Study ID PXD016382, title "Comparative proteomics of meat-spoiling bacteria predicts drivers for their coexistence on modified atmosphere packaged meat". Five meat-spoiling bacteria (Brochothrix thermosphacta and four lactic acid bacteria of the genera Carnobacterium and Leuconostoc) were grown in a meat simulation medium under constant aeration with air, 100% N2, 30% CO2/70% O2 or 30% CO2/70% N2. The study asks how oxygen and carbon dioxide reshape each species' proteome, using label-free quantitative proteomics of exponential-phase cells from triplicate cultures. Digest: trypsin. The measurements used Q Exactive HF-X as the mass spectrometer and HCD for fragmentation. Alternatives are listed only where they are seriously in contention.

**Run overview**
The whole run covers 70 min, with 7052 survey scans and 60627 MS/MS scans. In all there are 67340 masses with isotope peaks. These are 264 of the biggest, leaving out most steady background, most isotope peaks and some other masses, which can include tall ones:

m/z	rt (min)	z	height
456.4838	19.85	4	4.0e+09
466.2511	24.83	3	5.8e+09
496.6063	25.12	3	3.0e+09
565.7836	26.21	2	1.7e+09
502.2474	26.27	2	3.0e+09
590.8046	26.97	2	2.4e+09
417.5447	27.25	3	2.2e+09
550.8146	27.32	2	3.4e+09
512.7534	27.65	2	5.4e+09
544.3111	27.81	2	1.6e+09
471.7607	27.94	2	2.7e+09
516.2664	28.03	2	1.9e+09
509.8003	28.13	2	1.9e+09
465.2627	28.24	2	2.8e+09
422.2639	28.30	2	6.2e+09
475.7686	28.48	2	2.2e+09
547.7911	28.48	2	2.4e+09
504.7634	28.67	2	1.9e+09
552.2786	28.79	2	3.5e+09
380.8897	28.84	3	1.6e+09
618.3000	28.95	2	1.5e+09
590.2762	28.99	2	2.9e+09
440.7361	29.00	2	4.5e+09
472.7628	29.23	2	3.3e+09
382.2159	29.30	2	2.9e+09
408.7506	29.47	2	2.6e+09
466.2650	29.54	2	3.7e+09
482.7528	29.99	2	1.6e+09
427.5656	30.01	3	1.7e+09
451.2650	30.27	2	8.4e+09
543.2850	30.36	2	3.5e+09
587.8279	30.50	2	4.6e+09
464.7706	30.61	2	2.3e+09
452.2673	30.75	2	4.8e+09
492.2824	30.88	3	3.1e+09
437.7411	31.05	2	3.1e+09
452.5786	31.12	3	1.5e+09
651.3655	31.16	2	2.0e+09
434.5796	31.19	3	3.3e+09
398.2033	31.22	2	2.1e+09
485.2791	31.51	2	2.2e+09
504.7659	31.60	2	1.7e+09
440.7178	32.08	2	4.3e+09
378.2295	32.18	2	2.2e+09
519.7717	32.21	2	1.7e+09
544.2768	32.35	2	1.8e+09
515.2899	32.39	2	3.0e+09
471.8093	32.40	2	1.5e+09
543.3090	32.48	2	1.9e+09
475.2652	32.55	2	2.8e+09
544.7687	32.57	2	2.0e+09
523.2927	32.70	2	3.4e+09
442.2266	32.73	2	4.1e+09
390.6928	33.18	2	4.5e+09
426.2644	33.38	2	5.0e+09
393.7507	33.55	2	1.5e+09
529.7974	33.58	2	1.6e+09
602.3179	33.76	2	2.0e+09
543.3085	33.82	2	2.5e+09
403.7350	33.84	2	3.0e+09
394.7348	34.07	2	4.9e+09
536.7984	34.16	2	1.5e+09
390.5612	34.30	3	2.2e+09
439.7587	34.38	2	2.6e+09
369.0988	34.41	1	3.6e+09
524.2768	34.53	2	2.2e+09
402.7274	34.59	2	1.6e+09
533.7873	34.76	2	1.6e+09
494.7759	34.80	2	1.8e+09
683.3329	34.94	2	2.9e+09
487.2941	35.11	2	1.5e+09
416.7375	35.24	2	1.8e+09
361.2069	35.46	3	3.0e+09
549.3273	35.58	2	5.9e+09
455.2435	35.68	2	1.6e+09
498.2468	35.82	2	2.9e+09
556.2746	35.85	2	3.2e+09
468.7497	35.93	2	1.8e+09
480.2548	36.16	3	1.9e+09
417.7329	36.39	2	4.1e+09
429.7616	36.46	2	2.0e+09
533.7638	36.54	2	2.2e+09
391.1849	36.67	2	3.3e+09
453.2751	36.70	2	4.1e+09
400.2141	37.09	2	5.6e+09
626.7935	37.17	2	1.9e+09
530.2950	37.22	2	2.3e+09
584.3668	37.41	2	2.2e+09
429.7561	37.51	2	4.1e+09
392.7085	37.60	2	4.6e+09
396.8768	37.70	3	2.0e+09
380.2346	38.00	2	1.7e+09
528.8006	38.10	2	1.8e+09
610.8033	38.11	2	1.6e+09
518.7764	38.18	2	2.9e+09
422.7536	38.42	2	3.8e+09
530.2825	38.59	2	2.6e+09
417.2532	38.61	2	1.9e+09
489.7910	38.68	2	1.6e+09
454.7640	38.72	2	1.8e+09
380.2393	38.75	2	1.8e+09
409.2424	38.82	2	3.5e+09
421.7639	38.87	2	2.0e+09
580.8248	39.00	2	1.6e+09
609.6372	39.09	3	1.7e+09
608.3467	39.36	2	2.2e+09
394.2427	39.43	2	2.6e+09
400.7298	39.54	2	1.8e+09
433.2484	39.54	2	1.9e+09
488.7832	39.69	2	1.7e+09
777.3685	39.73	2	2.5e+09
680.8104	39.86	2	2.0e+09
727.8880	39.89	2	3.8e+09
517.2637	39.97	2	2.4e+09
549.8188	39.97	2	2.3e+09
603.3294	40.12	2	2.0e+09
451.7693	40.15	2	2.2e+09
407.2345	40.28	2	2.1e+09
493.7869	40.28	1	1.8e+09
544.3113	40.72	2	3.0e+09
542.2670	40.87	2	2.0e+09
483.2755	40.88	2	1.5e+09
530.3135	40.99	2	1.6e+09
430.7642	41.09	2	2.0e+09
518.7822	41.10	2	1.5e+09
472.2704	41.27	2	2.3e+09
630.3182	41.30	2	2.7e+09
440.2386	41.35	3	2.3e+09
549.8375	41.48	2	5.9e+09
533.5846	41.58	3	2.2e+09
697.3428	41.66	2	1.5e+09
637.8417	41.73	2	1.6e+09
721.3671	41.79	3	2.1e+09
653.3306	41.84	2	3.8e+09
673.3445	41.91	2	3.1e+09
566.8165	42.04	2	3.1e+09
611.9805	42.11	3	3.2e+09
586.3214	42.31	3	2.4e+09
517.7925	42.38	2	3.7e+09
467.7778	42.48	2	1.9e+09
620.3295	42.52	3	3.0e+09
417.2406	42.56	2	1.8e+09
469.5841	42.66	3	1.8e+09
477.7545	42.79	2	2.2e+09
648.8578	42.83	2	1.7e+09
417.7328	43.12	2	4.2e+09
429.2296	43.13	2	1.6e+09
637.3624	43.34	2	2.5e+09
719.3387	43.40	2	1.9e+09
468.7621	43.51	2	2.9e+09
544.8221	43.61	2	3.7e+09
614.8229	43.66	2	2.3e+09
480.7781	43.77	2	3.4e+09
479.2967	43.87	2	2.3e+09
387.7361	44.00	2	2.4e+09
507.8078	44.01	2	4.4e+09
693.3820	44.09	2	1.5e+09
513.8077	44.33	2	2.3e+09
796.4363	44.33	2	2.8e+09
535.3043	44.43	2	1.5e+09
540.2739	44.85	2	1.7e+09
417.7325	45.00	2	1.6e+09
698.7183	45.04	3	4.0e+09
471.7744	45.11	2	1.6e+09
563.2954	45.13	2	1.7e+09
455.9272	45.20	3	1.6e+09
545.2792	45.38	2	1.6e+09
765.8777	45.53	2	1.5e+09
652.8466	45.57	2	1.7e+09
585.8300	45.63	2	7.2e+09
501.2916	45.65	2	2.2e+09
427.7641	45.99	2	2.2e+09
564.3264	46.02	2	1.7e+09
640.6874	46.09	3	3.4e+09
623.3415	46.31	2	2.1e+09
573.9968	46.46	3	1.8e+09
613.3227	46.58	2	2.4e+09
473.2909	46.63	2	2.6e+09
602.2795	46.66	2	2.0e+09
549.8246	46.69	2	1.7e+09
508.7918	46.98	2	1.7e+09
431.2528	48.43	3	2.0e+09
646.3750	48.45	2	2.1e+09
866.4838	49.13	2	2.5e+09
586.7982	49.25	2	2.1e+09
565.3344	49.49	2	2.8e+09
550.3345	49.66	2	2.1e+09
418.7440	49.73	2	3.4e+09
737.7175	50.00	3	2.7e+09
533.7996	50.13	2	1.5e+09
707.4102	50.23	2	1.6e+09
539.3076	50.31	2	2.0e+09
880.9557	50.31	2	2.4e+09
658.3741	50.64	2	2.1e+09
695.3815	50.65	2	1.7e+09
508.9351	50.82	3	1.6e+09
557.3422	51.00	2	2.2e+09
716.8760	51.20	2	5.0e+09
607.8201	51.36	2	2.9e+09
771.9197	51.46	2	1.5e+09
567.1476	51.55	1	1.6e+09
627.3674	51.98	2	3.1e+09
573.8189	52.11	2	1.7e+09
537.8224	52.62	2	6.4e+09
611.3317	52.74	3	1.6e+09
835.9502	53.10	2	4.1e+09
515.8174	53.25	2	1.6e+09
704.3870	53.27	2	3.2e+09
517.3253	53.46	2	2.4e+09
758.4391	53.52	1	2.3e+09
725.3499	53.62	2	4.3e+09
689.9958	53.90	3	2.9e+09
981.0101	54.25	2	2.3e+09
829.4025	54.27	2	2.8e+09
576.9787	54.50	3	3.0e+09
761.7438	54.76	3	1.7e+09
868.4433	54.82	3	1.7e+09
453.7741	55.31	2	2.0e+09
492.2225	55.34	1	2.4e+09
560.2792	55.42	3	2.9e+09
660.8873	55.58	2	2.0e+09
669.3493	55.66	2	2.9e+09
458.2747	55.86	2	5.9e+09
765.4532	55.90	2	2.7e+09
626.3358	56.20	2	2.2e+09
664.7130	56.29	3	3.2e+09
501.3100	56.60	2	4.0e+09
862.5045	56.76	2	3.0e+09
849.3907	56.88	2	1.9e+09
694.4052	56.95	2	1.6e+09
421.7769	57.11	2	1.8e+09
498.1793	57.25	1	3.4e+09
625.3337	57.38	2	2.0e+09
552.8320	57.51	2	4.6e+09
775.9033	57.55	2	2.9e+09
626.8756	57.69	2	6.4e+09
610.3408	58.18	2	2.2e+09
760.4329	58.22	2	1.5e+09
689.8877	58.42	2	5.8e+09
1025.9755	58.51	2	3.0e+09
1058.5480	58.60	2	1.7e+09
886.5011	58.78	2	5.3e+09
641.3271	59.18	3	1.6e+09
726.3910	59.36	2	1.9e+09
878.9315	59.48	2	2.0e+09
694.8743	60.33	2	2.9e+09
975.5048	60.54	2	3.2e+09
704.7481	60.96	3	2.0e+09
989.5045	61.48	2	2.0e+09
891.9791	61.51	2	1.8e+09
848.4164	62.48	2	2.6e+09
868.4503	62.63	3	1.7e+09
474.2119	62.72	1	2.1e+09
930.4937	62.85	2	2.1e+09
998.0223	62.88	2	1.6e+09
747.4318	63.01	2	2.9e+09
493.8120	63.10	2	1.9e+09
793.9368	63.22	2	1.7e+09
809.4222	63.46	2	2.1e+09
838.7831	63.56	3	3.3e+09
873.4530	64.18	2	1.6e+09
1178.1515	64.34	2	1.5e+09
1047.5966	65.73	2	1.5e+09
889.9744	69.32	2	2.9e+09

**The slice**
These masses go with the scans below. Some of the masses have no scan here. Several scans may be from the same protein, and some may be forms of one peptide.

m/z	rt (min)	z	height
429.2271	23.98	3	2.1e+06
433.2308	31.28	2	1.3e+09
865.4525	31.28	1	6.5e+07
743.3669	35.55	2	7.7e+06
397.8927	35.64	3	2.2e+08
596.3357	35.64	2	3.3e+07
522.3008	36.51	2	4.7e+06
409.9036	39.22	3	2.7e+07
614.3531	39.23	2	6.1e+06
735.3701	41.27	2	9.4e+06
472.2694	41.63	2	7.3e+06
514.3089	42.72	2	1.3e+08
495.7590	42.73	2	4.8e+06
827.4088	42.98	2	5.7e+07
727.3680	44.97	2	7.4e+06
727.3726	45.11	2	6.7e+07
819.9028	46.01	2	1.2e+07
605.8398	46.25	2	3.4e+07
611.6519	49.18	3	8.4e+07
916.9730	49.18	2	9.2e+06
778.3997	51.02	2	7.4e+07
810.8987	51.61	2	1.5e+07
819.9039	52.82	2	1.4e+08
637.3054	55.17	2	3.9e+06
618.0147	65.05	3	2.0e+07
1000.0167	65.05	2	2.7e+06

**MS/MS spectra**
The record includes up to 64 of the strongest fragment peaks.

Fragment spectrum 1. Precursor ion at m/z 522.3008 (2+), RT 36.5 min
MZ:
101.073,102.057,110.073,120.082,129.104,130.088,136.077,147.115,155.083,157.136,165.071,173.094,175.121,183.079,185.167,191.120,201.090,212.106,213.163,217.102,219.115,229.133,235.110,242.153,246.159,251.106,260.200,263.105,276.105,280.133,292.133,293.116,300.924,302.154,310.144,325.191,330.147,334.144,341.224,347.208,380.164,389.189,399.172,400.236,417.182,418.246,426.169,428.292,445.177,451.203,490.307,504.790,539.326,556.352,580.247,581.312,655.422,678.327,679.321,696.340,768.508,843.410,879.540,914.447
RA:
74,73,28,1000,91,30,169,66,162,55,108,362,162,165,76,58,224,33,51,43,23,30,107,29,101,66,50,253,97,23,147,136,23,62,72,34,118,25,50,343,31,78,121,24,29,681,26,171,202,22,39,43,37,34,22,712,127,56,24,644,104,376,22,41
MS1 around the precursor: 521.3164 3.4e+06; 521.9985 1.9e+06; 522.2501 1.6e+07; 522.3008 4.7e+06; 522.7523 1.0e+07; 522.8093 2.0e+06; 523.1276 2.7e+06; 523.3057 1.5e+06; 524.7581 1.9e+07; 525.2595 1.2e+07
Suggested sequence: M(+15.99)QIVQPALK (75%)
Ions assigned:
- 147.115: y1
- 260.200: y2
- 428.292: y4
- 556.352: y5
- 655.422: y6
- 768.508: y7
- 276.105: b2
- 389.189: b3
- 129.104: y1-H2O
- 130.088: y1-NH3
- 539.326: y5-NH3
- 879.540: y8-NH3
- 212.106: b2-CH4SO
- 325.191: b3-CH4SO
- 490.307: precursor-CH4SO^2
- 101.073: Imm-Q

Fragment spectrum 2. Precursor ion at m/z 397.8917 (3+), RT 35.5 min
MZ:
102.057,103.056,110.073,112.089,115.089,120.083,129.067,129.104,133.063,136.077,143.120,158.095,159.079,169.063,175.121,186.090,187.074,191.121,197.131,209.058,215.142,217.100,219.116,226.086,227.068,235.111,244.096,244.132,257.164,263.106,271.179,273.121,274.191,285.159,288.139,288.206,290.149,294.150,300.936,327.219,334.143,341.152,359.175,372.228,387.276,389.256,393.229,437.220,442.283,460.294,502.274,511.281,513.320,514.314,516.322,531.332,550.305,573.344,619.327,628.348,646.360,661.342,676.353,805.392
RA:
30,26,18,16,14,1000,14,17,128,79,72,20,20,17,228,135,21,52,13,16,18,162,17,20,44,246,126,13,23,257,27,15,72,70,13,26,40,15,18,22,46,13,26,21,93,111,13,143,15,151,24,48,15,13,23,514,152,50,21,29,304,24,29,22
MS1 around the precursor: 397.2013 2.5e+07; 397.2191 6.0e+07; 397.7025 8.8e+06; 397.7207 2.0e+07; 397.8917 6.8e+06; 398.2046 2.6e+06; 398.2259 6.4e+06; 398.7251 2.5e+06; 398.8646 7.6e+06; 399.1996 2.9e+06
Suggested sequence: GIRYEGEIVR (99%)
Ions assigned:
- 175.121: y1
- 274.191: y2
- 387.276: y3
- 516.322: y4
- 573.344: y5
- 511.281: y8^2
- 327.219: b3
- 619.327: b5
- 676.353: b6
- 805.392: b7
- 158.095: y1-NH3
- 257.164: y2-NH3
- 502.274: y8-H2O^2
- 143.120: a2
- 102.057: Imm-E
- 112.089: Imm-R-NH3
- 136.077: Imm-Y

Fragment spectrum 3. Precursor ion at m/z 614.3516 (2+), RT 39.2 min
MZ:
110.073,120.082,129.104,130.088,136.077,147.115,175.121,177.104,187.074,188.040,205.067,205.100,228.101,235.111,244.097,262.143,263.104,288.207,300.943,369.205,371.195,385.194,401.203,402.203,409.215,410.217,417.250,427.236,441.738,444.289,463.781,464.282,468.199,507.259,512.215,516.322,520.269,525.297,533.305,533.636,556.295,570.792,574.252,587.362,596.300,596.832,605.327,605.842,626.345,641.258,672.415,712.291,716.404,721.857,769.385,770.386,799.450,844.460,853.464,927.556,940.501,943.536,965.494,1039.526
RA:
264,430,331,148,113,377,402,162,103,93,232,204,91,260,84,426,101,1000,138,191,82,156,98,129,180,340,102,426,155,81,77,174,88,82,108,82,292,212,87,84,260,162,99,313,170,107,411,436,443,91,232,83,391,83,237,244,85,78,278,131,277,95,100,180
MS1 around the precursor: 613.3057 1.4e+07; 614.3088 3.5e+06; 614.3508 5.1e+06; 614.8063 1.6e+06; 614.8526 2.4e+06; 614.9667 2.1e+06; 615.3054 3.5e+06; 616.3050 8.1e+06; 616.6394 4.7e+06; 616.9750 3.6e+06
Suggested sequence: QRVGDLAAEIR (99%)
Ions assigned:
- 175.121: y1
- 288.207: y2
- 417.250: y3
- 672.415: y6
- 844.460: y8
- 943.536: y9
- 556.295: b5
- 940.501: b9
- 605.842: precursor-NH3^2
- 371.195: internal DLAA
Likely interfering peptide: GM(+15.99)VPSGASTGEHEAVELR [z=3] - b2 205.067, y4 516.322, y5 587.362, y6 716.404, y7 853.464, y9 1039.526

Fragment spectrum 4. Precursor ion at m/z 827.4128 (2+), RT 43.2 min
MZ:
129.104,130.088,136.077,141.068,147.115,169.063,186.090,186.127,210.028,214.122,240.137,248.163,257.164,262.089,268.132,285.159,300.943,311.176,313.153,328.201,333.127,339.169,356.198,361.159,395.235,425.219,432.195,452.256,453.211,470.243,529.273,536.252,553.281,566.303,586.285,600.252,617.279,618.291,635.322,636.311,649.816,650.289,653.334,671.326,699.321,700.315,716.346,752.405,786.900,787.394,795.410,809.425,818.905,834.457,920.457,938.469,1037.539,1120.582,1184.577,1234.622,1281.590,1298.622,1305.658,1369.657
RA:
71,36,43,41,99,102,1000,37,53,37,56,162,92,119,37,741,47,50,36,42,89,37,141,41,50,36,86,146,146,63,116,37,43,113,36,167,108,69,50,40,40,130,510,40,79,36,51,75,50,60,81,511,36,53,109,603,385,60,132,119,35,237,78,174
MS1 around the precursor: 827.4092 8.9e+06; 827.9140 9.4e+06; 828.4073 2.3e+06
Suggested sequence: ANVANM(+15.99)VEGVSNGFTK (99%)
Ions assigned:
- 147.115: y1
- 248.163: y2
- 395.235: y3
- 452.256: y4
- 566.303: y5
- 653.334: y6
- 752.405: y7
- 809.425: y8
- 938.469: y9
- 1037.539: y10
- 1184.577: y11
- 1298.622: y12
- 649.816: y12^2
- 1369.657: y13
- 186.090: b2
- 285.159: b3
- 356.198: b4
- 470.243: b5
- 617.279: b6
- 716.346: b7
- 129.104: y1-H2O
- 130.088: y1-NH3
- 635.322: y6-H2O
- 636.311: y6-NH3
- 920.457: y9-H2O
- 1120.582: y11-CH4SO
- 1234.622: y12-CH4SO
- 1281.590: y12-NH3
- 1305.658: y13-CH4SO
- 169.063: b2-NH3
- 268.132: b3-NH3
- 339.169: b4-NH3
- 453.211: b5-NH3
- 553.281: b6-CH4SO
- 600.252: b6-NH3
- 699.321: b7-NH3
- 257.164: a3
- 328.201: a4
- 795.410: precursor-CH4SO^2
- 186.127: internal NV-CO
- 214.122: internal NV
- 262.089: internal NM(+15.99)
- 333.127: internal ANM(+15.99)
- 361.159: internal NM(+15.99)V
- 432.195: internal VANM(+15.99)

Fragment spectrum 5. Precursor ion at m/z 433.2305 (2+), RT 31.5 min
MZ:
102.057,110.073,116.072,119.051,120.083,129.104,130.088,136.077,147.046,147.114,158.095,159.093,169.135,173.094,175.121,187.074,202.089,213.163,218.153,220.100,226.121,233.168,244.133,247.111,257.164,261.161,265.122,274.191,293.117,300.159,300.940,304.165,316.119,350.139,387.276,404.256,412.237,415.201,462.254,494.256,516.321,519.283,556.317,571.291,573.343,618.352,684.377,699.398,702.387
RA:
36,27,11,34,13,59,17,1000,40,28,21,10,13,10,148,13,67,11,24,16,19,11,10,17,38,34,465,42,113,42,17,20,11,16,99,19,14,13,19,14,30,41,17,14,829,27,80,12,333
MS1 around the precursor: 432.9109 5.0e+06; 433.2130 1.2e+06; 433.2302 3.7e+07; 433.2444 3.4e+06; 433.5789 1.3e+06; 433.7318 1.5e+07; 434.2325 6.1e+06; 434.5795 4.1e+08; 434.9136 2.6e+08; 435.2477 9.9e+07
Relative to scan 2, the neutral mass is about 326.21 Da lighter. Shared peaks include that scan's y1, y2, y3, y4 and y5. Moved by the same mass: that scan's b5 to 293.117 (b2 here), b6 to 350.139 (b3 here).
Suggested sequence: YEGEIVR (99%)
Ions assigned:
- 175.121: y1
- 274.191: y2
- 387.276: y3
- 516.321: y4
- 573.343: y5
- 702.387: y6
- 293.117: b2
- 350.139: b3
- 158.095: y1-NH3
- 257.164: y2-NH3
- 556.317: y5-NH3
- 684.377: y6-H2O
- 265.122: a2
- 187.074: internal EG
- 213.163: internal IV
- 300.159: internal GEI
- 316.119: internal EGE
- 102.057: Imm-E
- 136.077: Imm-Y

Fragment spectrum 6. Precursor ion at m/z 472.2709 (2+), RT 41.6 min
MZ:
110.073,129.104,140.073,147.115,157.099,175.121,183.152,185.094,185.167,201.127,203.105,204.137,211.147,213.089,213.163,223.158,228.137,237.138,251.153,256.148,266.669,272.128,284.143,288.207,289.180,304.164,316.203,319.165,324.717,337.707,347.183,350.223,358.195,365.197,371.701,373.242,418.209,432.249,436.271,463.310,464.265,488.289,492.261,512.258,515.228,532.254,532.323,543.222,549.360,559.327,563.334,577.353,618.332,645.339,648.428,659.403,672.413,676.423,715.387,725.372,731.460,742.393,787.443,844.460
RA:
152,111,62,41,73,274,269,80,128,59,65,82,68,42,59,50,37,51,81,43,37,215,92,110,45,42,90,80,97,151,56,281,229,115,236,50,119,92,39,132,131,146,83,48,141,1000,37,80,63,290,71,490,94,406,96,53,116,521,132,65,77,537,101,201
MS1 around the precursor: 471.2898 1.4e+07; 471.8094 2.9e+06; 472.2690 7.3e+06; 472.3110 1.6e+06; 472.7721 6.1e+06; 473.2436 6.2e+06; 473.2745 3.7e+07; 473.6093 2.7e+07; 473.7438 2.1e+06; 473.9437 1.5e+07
Compared with scan 3, the neutral mass is about 284.16 Da lighter. Recurring here: that scan's y1, y2, y6 and y8. Moved by the same mass: scan 3's b5 to 272.128 (b3 here).
Suggested sequence: VGDLAAEIR (99%)
Ions assigned:
- 175.121: y1
- 288.207: y2
- 488.289: y4
- 559.327: y5
- 672.413: y6
- 787.443: y7
- 844.460: y8
- 157.099: b2
- 272.128: b3
- 129.104: a2

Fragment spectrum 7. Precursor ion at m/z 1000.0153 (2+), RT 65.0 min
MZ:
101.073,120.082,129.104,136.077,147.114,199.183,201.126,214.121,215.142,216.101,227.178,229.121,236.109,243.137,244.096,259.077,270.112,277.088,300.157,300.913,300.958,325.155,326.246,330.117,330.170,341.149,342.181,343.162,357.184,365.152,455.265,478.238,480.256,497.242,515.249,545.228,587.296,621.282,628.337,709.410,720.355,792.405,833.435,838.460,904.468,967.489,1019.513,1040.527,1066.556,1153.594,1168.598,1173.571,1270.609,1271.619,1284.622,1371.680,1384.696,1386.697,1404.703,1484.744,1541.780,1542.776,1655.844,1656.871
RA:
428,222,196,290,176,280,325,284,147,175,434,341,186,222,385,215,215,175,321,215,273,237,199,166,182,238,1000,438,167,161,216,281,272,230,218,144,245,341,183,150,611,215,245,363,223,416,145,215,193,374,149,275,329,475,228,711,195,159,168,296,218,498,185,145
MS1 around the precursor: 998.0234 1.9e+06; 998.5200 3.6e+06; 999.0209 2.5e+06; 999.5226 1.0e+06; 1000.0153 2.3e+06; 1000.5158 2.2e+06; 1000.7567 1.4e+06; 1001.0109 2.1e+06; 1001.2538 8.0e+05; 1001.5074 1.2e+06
Suggested sequence: DIASQISMSVEGTTVAFSR (90%)
Ions assigned:
- 480.256: y4
- 838.460: y8
- 967.489: y9
- 1066.556: y10
- 1153.594: y11
- 1284.622: y12
- 1371.680: y13
- 1484.744: y14
- 229.121: b2
- 300.157: b3
- 515.249: b5
- 628.337: b6
- 497.242: b5-H2O
- 201.126: a2
- 101.073: Imm-Q
- 120.082: Imm-F

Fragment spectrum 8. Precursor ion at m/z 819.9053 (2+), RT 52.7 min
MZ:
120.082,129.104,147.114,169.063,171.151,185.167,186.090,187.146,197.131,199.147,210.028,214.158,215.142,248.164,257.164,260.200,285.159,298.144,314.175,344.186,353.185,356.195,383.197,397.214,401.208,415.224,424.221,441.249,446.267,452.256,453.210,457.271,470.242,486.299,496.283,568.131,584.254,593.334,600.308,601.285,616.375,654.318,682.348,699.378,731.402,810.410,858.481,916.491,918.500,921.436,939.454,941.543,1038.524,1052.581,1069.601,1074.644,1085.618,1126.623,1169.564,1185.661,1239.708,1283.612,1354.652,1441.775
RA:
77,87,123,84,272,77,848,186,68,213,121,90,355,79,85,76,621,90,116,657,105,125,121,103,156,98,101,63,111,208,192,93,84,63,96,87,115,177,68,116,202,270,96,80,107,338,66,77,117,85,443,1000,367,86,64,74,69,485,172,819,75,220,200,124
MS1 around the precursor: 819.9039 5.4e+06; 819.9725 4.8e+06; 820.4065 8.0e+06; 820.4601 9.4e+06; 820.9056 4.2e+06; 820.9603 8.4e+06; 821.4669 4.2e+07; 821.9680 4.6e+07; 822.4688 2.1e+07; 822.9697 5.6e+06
Compared with scan 4, this peptide measures about 15.01 Da lighter. The peaks in common include scan 4's b2, b3, b4, b5, y1, y2 and y4. Shifted by that mass: scan 4's y11 to 1169.564, y12 to 1283.612, y13 to 1354.652.
Suggested sequence: ANVANMVEGVSN(+0.98)GFTK (98%)
Ions assigned:
- 147.114: y1
- 248.164: y2
- 452.256: y4
- 654.318: y6
- 810.410: y8
- 939.454: y9
- 1038.524: y10
- 1169.564: y11
- 1283.612: y12
- 1354.652: y13
- 186.090: b2
- 285.159: b3
- 356.195: b4
- 470.242: b5
- 601.285: b6
- 129.104: y1-H2O
- 921.436: y9-H2O
- 169.063: b2-NH3
- 453.210: b5-NH3
- 584.254: b6-NH3
- 682.348: b7-H2O
- 257.164: a3
- 120.082: Imm-F

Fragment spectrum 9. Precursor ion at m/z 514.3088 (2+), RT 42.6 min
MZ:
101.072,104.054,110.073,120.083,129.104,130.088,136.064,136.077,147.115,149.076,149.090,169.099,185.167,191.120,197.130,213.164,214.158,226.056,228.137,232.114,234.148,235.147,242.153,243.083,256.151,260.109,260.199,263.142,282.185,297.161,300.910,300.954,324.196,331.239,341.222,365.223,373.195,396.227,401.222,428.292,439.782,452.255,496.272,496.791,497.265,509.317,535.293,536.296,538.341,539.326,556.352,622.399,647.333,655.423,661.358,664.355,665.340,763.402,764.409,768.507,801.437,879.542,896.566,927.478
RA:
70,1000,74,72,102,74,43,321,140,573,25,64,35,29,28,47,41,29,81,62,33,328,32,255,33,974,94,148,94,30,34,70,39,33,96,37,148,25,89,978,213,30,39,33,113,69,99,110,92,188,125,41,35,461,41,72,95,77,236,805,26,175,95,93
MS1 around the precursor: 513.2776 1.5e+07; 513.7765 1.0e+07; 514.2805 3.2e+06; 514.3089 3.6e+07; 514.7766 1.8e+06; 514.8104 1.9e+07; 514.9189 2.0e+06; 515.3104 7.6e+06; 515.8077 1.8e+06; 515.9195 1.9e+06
Suggested sequence: MQIVQPALK (99%)
Ions assigned:
- 147.115: y1
- 260.199: y2
- 331.239: y3
- 428.292: y4
- 556.352: y5
- 655.423: y6
- 768.507: y7
- 896.566: y8
- 260.109: b2
- 373.195: b3
- 129.104: y1-H2O
- 130.088: y1-NH3
- 539.326: y5-NH3
- 879.542: y8-NH3
- 243.083: b2-NH3
- 232.114: a2
- 169.099: internal PA
- 185.167: internal IV-CO
- 213.164: internal IV
- 214.158: internal QI-CO
- 228.137: internal VQ
- 242.153: internal QI
- 282.185: internal PAL
- 297.161: internal QPA
- 341.222: internal QIV
- 396.227: internal VQPA
- 101.072: Imm-Q
- 104.054: Imm-M

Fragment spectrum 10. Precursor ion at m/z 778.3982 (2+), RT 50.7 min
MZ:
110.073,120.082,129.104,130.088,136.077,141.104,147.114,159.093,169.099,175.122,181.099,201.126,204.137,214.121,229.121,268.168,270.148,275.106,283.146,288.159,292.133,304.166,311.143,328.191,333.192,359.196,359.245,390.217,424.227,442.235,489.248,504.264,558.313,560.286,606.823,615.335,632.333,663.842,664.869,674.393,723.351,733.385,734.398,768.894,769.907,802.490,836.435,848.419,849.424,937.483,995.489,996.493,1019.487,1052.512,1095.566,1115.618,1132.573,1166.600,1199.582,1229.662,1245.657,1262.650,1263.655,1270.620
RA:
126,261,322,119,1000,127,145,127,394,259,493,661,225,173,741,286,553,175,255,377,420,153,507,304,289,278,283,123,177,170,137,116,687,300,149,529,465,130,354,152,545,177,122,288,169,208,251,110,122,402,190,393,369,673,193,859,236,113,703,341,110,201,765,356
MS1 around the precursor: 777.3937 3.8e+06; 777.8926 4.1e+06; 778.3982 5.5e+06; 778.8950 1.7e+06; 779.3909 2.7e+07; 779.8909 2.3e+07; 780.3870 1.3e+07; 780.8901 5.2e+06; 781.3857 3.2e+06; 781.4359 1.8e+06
Suggested sequence: YFILGTQNVTDER (99%)
Ions assigned:
- 175.122: y1
- 304.166: y2
- 1019.487: y9
- 1132.573: y10
- 1245.657: y11
- 311.143: b2
- 424.227: b3
- 937.483: b8
- 283.146: a2
- 120.082: Imm-F
- 136.077: Imm-Y

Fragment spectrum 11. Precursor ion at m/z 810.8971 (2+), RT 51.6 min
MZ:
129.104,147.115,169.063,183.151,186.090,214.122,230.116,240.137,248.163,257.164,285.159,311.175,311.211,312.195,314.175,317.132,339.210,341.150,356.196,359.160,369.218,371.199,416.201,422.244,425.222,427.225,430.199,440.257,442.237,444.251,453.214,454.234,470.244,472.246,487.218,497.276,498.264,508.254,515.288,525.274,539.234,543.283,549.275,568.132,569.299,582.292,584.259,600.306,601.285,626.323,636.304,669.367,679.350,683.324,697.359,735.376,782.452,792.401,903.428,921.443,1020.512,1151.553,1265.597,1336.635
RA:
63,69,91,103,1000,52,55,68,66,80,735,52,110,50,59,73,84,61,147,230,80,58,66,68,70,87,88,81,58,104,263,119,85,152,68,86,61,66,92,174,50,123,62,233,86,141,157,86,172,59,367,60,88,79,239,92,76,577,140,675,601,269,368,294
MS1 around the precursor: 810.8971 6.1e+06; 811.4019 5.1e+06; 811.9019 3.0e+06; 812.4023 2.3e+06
Against scan 8, this peptide measures about 18.02 Da lighter. Recurring here: that scan's b2, b3, b4, b5, b6, y1 and y2. Moved by the same mass: that scan's y6 to 636.304, y8 to 792.401, y9 to 921.443, y10 to 1020.512, y11 to 1151.553.
Suggested sequence: ANVANMVEGVSN(-17.03)GFTK (70%)
Ions assigned:
- 147.115: y1
- 248.163: y2
- 549.275: y5
- 636.304: y6
- 735.376: y7
- 792.401: y8
- 921.443: y9
- 1020.512: y10
- 1151.553: y11
- 1265.597: y12
- 1336.635: y13
- 186.090: b2
- 285.159: b3
- 356.196: b4
- 470.244: b5
- 601.285: b6
- 129.104: y1-H2O
- 903.428: y9-H2O
- 169.063: b2-NH3
- 453.214: b5-NH3
- 584.259: b6-NH3
- 683.324: b7-NH3
- 257.164: a3
- 214.122: internal NV
- 317.132: internal ANM
- 341.150: internal GVSN(-17.03)
- 416.201: internal VANM

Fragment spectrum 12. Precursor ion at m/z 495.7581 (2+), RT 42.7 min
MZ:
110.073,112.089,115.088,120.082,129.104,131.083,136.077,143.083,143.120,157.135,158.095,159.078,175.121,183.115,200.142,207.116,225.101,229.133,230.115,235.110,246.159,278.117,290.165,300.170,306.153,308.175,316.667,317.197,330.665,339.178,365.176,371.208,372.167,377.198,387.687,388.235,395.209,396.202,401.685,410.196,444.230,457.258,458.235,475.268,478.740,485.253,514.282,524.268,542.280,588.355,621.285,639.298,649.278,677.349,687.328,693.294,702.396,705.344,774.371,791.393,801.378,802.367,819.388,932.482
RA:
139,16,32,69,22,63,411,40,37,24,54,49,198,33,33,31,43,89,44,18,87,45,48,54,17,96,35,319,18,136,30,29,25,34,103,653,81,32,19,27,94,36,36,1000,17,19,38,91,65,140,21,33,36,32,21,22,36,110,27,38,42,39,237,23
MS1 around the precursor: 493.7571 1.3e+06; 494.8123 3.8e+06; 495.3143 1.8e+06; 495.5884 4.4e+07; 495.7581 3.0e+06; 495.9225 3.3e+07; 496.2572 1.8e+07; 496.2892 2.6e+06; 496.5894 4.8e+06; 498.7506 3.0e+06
Suggested sequence: no peptide assigned

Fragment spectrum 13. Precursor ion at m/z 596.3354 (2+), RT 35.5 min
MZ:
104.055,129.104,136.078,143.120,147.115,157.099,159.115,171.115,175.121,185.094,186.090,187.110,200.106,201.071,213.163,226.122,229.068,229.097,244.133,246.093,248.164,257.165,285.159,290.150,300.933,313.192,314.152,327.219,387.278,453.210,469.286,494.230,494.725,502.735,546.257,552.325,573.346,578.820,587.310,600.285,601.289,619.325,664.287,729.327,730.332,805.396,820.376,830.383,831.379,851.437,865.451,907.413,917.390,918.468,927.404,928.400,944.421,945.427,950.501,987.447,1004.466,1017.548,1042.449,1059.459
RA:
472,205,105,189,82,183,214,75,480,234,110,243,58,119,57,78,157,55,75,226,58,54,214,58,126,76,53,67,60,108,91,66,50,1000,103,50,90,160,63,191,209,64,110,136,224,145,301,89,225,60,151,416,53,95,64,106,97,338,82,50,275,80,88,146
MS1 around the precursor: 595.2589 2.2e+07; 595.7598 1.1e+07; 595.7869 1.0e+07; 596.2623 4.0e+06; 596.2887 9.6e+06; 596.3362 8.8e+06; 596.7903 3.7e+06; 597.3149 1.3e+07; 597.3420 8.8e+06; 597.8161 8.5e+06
Same neutral mass as scan 2, in a different charge state and at about the same time. Recurring here: that scan's b3, b5, b7, y1, y3 and y5.
Suggested sequence: GIRYEGEIVR (99%)
Ions assigned:
- 175.121: y1
- 387.278: y3
- 573.346: y5
- 865.451: y7
- 171.115: b2
- 327.219: b3
- 619.325: b5
- 805.396: b7
- 918.468: b8
- 1017.548: b9
- 257.165: y2-NH3
- 143.120: a2
- 136.078: Imm-Y
Likely interfering peptide: MNNTEFYDR [z=2] - b2 246.093, y2 290.150, y4 600.285, y5 729.327, y6 830.383, y7 944.421

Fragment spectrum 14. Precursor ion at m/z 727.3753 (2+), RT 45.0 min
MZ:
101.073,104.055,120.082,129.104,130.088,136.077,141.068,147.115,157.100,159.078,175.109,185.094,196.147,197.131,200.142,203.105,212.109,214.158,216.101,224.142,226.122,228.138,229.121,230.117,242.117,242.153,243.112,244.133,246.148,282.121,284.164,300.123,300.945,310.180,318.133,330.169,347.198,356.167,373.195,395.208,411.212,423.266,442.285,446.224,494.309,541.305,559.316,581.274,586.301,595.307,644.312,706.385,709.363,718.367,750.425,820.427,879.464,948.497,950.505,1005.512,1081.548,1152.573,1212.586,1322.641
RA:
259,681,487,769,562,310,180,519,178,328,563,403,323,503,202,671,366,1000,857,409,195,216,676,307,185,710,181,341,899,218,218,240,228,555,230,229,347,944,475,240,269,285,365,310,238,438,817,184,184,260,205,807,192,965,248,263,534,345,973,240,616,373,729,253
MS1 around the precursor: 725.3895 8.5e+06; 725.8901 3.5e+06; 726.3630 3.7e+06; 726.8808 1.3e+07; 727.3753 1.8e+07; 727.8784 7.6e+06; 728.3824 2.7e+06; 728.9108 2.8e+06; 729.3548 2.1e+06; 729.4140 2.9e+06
Suggested sequence: QLMMAEQQALYK (99%)
Ions assigned:
- 147.115: y1
- 310.180: y2
- 423.266: y3
- 750.425: y6
- 879.464: y7
- 950.505: y8
- 1081.548: y9
- 1212.586: y10
- 242.153: b2
- 373.195: b3
- 129.104: y1-H2O
- 130.088: y1-NH3
- 224.142: b2-H2O
- 356.167: b3-NH3
- 101.073: a1
- 214.158: a2
- 718.367: precursor-H2O^2
- 104.055: Imm-M
- 136.077: Imm-Y
Likely interfering peptide: TTDKLFNQGTTNL [z=2] - b2 203.105, y2 246.148, b3 318.133, y3 347.198, b5 559.316, b6 706.385, b7 820.427, b8 948.497, b9 1005.512

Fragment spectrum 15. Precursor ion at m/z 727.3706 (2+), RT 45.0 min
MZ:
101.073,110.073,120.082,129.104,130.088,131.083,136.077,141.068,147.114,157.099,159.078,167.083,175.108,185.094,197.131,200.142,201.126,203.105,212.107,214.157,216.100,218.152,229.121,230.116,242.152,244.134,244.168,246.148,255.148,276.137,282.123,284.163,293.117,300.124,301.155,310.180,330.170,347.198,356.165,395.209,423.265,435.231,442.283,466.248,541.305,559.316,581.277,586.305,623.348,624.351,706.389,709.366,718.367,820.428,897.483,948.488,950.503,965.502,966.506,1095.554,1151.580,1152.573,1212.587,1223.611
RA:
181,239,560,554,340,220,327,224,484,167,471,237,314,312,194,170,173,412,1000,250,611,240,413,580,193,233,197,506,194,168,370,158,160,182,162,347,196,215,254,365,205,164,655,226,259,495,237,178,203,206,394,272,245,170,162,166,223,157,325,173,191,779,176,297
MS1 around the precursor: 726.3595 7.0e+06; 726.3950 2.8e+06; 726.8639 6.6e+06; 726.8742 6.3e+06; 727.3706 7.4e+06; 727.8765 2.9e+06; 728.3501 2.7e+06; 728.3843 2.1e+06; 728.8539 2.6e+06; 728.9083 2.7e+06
The same precursor as scan 14 and at about the same time. Recurring here: scan 14's b2, y1, y2, y3, y8 and y10.
Suggested sequence: QLMMAEQQALYK (90%)
Ions assigned:
- 147.114: y1
- 310.180: y2
- 423.265: y3
- 950.503: y8
- 1212.587: y10
- 242.152: b2
- 129.104: y1-H2O
- 130.088: y1-NH3
- 356.165: b3-NH3
- 101.073: a1
- 214.157: a2
- 718.367: precursor-H2O^2
- 136.077: Imm-Y
Likely interfering peptide: TTDKLFNQGTTNL [z=2] - b2 203.105, y2 246.148, y3 347.198, b5 559.316, b6 706.389, b7 820.428, b8 948.488

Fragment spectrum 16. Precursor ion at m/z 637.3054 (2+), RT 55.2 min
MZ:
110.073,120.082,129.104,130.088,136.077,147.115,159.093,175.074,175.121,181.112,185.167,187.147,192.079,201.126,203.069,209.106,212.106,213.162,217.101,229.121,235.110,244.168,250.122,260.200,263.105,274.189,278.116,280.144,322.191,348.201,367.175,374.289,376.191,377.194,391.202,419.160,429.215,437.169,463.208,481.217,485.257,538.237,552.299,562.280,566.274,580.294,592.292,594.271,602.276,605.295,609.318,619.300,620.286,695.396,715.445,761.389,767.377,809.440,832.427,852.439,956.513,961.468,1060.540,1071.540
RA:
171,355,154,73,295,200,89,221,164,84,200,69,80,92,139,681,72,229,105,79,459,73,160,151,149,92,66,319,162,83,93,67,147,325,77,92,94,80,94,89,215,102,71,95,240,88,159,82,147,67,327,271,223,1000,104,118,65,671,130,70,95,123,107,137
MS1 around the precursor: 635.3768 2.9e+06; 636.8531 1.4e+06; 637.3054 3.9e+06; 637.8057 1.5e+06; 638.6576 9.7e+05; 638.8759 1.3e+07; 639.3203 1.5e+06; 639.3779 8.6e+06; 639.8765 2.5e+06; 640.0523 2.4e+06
Suggested sequence: unidentified

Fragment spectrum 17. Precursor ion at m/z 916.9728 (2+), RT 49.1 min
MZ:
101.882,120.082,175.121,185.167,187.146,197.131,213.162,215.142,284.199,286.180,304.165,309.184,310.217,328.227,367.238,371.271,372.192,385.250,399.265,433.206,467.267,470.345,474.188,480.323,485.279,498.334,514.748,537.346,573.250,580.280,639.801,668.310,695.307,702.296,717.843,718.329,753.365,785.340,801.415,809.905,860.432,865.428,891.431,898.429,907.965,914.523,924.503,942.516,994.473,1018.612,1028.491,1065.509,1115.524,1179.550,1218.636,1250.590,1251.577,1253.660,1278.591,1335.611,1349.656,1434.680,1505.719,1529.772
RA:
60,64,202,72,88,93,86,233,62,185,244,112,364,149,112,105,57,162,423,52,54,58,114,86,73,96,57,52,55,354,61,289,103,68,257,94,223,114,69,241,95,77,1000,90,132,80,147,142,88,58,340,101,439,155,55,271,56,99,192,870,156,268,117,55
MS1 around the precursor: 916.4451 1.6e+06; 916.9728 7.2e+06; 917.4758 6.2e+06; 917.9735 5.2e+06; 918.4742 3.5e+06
Suggested sequence: LTLAVGYSHPVDFEER (99%)
Ions assigned:
- 175.121: y1
- 304.165: y2
- 433.206: y3
- 580.280: y4
- 695.307: y5
- 891.431: y7
- 1028.491: y8
- 514.748: y8^2
- 1115.524: y9
- 1278.591: y10
- 639.801: y10^2
- 1335.611: y11
- 668.310: y11^2
- 1434.680: y12
- 717.843: y12^2
- 1505.719: y13
- 753.365: y13^2
- 809.905: y14^2
- 860.432: y15^2
- 215.142: b2
- 328.227: b3
- 399.265: b4
- 498.334: b5
- 942.516: b9
- 1253.660: b12
- 1529.772: b14
- 197.131: b2-H2O
- 310.217: b3-H2O
- 480.323: b5-H2O
- 537.346: b6-H2O
- 924.503: b9-H2O
- 187.146: a2
- 371.271: a4
- 914.523: a9
- 907.965: precursor-H2O^2
- 284.199: internal LAV
- 286.180: internal TLA
- 385.250: internal TLAV
- 120.082: Imm-F

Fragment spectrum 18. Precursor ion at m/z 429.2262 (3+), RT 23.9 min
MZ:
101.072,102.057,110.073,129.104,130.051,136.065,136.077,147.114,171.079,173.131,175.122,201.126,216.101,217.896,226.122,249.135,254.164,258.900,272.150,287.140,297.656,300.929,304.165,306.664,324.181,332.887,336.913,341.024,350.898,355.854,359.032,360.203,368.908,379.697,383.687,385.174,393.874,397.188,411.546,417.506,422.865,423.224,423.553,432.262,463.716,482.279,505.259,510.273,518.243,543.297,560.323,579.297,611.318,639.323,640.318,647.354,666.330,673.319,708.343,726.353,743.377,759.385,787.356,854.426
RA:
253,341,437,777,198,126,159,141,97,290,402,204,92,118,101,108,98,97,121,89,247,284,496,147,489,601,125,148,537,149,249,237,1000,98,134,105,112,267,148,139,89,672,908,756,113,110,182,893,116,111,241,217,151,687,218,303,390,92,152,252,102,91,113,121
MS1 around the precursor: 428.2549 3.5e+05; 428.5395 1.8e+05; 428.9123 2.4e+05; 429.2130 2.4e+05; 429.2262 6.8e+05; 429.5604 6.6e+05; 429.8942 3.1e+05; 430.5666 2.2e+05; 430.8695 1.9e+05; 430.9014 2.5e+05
Suggested sequence: (-17.03)-QRELESQKER (99%)
Ions assigned:
- 175.122: y1
- 304.165: y2
- 432.262: y3
- 560.323: y4
- 647.354: y5
- 324.181: y5^2
- 397.188: b3
- 510.273: b4
- 639.323: b5
- 726.353: b6
- 287.140: y2-NH3
- 543.297: y4-NH3
- 272.150: y4-NH3^2
- 379.697: y6-H2O^2
- 708.343: b6-H2O
- 482.279: a4
- 611.318: a5
- 423.224: precursor-H2O^3
- 423.553: precursor-NH3^3
- 101.072: Imm-Q
- 102.057: Imm-E

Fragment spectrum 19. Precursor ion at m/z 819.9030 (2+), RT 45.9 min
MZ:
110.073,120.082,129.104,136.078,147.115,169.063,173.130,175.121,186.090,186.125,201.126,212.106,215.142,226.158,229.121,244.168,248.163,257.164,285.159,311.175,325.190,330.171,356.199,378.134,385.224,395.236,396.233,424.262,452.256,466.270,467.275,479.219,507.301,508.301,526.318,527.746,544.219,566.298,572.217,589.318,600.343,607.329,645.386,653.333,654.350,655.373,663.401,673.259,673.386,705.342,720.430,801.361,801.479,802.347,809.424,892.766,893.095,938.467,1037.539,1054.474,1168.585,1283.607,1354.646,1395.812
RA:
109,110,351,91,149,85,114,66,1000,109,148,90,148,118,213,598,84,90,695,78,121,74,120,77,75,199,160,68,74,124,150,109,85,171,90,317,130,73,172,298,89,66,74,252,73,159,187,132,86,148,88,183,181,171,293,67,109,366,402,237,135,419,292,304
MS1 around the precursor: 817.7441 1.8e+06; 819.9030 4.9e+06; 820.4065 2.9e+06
Same precursor as scan 8, but 7 min earlier. A modification may sit on another residue here, which would move the fragments between the two sites. The peaks in common include scan 8's b2, b3, b4, y1, y2, y4, y12 and y13.
Suggested sequence: ANVAN(+0.98)MVEGVSNGFTK (99%)
Ions assigned:
- 147.115: y1
- 248.163: y2
- 395.236: y3
- 452.256: y4
- 566.298: y5
- 653.333: y6
- 809.424: y8
- 938.467: y9
- 1037.539: y10
- 1168.585: y11
- 1283.607: y12
- 1354.646: y13
- 186.090: b2
- 285.159: b3
- 356.199: b4
- 129.104: y1-H2O
- 169.063: b2-NH3
- 257.164: a3
- 201.126: internal VE-CO
- 229.121: internal VE
- 120.082: Imm-F

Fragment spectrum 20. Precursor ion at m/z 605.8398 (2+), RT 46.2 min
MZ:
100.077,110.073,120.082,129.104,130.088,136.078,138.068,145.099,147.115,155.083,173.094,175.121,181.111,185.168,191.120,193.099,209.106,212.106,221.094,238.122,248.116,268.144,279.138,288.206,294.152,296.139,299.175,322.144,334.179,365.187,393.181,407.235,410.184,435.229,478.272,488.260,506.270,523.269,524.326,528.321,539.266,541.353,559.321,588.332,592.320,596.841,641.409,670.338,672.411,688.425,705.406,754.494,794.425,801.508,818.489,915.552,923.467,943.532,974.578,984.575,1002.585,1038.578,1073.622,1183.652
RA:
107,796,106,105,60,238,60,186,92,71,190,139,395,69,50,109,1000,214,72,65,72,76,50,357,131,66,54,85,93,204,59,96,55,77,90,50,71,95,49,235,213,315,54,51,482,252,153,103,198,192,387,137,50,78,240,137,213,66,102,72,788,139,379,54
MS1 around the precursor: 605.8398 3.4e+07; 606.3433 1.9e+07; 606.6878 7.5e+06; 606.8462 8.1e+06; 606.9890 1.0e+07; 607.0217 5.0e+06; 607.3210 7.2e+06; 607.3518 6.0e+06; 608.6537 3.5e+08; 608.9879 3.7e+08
Suggested sequence: ATGYLIGQLM(+15.99)K (90%)
Ions assigned:
- 147.115: y1
- 294.152: y2
- 407.235: y3
- 592.320: y5
- 705.406: y6
- 818.489: y7
- 1038.578: y9
- 173.094: b2
- 393.181: b4
- 506.270: b5
- 129.104: y1-H2O
- 130.088: y1-NH3
- 528.321: y5-CH4SO
- 641.409: y6-CH4SO
- 754.494: y7-CH4SO
- 974.578: y9-CH4SO
- 155.083: b2-H2O
- 212.106: b3-H2O
- 488.260: b5-H2O
- 145.099: a2
- 365.187: a4
- 478.272: a5
- 299.175: internal IGQ
- 322.144: internal TGY
- 334.179: internal GYL
- 435.229: internal TGYL
- 136.078: Imm-Y

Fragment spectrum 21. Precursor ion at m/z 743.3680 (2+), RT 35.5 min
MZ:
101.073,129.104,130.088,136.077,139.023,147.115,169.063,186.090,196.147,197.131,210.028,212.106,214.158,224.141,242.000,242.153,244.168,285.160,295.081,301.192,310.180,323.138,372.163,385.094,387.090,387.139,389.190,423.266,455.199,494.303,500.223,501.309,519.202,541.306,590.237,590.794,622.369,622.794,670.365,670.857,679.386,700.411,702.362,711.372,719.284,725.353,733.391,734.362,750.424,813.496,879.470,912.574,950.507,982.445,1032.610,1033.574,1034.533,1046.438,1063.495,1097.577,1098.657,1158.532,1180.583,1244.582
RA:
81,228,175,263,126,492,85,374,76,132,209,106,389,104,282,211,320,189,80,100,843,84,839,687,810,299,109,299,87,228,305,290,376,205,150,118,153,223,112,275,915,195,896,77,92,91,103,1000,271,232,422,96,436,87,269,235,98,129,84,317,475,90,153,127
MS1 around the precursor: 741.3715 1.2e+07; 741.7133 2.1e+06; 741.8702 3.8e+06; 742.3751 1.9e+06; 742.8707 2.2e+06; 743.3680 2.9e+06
Relative to scan 14, this peptide measures about 31.99 Da heavier. Recurring here: scan 14's b2, y1, y2, y3, y6, y7 and y8. Moved by the same mass: scan 14's y10 to 1244.582.
Suggested sequence: QLM(+15.99)M(+15.99)AEQQALYK (99%)
Ions assigned:
- 147.115: y1
- 310.180: y2
- 423.266: y3
- 494.303: y4
- 622.369: y5
- 750.424: y6
- 879.470: y7
- 950.507: y8
- 1244.582: y10
- 622.794: y10^2
- 242.153: b2
- 389.190: b3
- 129.104: y1-H2O
- 130.088: y1-NH3
- 733.391: y6-NH3
- 1180.583: y10-CH4SO
- 590.794: y10-CH4SO^2
- 224.141: b2-H2O
- 372.163: b3-NH3
- 519.202: b4-NH3
- 590.237: b5-NH3
- 719.284: b6-NH3
- 1046.438: b9-NH3
- 101.073: a1
- 214.158: a2
- 711.372: precursor-CH4SO^2
- 734.362: precursor-H2O^2
- 295.081: internal M(+15.99)M(+15.99)
- 136.077: Imm-Y

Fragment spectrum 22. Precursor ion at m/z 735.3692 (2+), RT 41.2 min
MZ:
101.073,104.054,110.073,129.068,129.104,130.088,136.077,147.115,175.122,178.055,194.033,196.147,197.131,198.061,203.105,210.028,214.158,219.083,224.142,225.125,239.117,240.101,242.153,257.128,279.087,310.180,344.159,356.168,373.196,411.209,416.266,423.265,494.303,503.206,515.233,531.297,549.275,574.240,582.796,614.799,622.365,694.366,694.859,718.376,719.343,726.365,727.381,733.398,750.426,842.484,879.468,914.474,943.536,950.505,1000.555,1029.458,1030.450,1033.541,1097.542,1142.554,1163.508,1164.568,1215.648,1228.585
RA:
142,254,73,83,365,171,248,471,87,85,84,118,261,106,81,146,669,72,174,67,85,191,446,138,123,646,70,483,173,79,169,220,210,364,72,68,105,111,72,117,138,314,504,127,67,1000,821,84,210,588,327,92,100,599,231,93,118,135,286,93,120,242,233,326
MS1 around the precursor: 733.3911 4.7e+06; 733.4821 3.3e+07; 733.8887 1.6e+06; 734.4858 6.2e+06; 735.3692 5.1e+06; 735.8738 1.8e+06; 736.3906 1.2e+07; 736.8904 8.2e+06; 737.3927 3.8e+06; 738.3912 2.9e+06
Relative to scan 21, this peptide measures about 16.00 Da lighter. Recurring here: that scan's y1, y2, y3, y4, y5, y6, y7 and y8. Shifted by that mass, divided by the ion's charge: that scan's b3 to 373.196, y10 to 1228.585, y10^2 to 614.799.
Suggested sequence: QLMM(+15.99)AEQQALYK (99%)
Ions assigned:
- 147.115: y1
- 310.180: y2
- 423.265: y3
- 494.303: y4
- 622.365: y5
- 750.426: y6
- 879.468: y7
- 950.505: y8
- 1097.542: y9
- 549.275: y9^2
- 1228.585: y10
- 614.799: y10^2
- 242.153: b2
- 373.196: b3
- 129.104: y1-H2O
- 130.088: y1-NH3
- 733.398: y6-NH3
- 1033.541: y9-CH4SO
- 582.796: y10-CH4SO^2
- 224.142: b2-H2O
- 225.125: b2-NH3
- 356.168: b3-NH3
- 503.206: b4-NH3
- 574.240: b5-NH3
- 1029.458: b9-H2O
- 1030.450: b9-NH3
- 1142.554: b10-H2O
- 101.073: a1
- 214.158: a2
- 726.365: precursor-H2O^2
- 219.083: internal M(+15.99)A
- 257.128: internal QQ
- 279.087: internal MM(+15.99)
- 104.054: Imm-M
- 136.077: Imm-Y

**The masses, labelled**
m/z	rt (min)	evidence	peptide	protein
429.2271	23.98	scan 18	(-17.03)-QRELESQKER	yidC
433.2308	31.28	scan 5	YEGEIVR	rplF
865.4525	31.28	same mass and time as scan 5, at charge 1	YEGEIVR	rplF
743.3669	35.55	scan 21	QLM(+15.99)M(+15.99)AEQQALYK	yidC
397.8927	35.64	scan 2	GIRYEGEIVR	rplF
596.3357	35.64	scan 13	GIRYEGEIVR	rplF
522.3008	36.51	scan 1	M(+15.99)QIVQPALK (uncertain)	yidC, if the peptide is right
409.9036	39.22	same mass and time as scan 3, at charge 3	QRVGDLAAEIR	rplF
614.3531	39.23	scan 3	QRVGDLAAEIR	rplF
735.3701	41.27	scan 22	QLMM(+15.99)AEQQALYK	yidC
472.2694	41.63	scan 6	VGDLAAEIR	rplF
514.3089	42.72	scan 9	MQIVQPALK	yidC
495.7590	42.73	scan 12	unassigned	-
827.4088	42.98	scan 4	ANVANM(+15.99)VEGVSNGFTK	rplF
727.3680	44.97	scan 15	QLMMAEQQALYK	yidC
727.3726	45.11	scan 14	QLMMAEQQALYK	yidC
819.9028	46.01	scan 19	ANVAN(+0.98)MVEGVSNGFTK	rplF
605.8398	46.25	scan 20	ATGYLIGQLM(+15.99)K	gatB
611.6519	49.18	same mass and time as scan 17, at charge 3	LTLAVGYSHPVDFEER	rplF
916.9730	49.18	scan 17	LTLAVGYSHPVDFEER	rplF
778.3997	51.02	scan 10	YFILGTQNVTDER	thiE
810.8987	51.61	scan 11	ANVANMVEGVSN(-17.03)GFTK (uncertain)	rplF, if the peptide is right
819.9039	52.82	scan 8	ANVANMVEGVSN(+0.98)GFTK	rplF
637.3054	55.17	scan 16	unassigned	-
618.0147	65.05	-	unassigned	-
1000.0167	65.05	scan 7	DIASQISMSVEGTTVAFSR	rplF

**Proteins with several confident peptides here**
- Scans 2, 3, 4, 5, 6, 7, 8, 13, 17 and 19: 7 peptides of Large ribosomal subunit protein uL6 (rplF, A0AB35G0C2). These scans cover residues 36-54, 70-85, 103-118, 139-149 and 161-170 of its 178 residues. Scan 11 may belong here too.
- Scans 9, 14, 15, 18, 21 and 22: 3 peptides of Membrane protein insertase YidC (yidC, A0AB35FYU8). These scans cover residues 94-102, 117-128 and 255-264 of its 279 residues. Scan 1 may belong here too.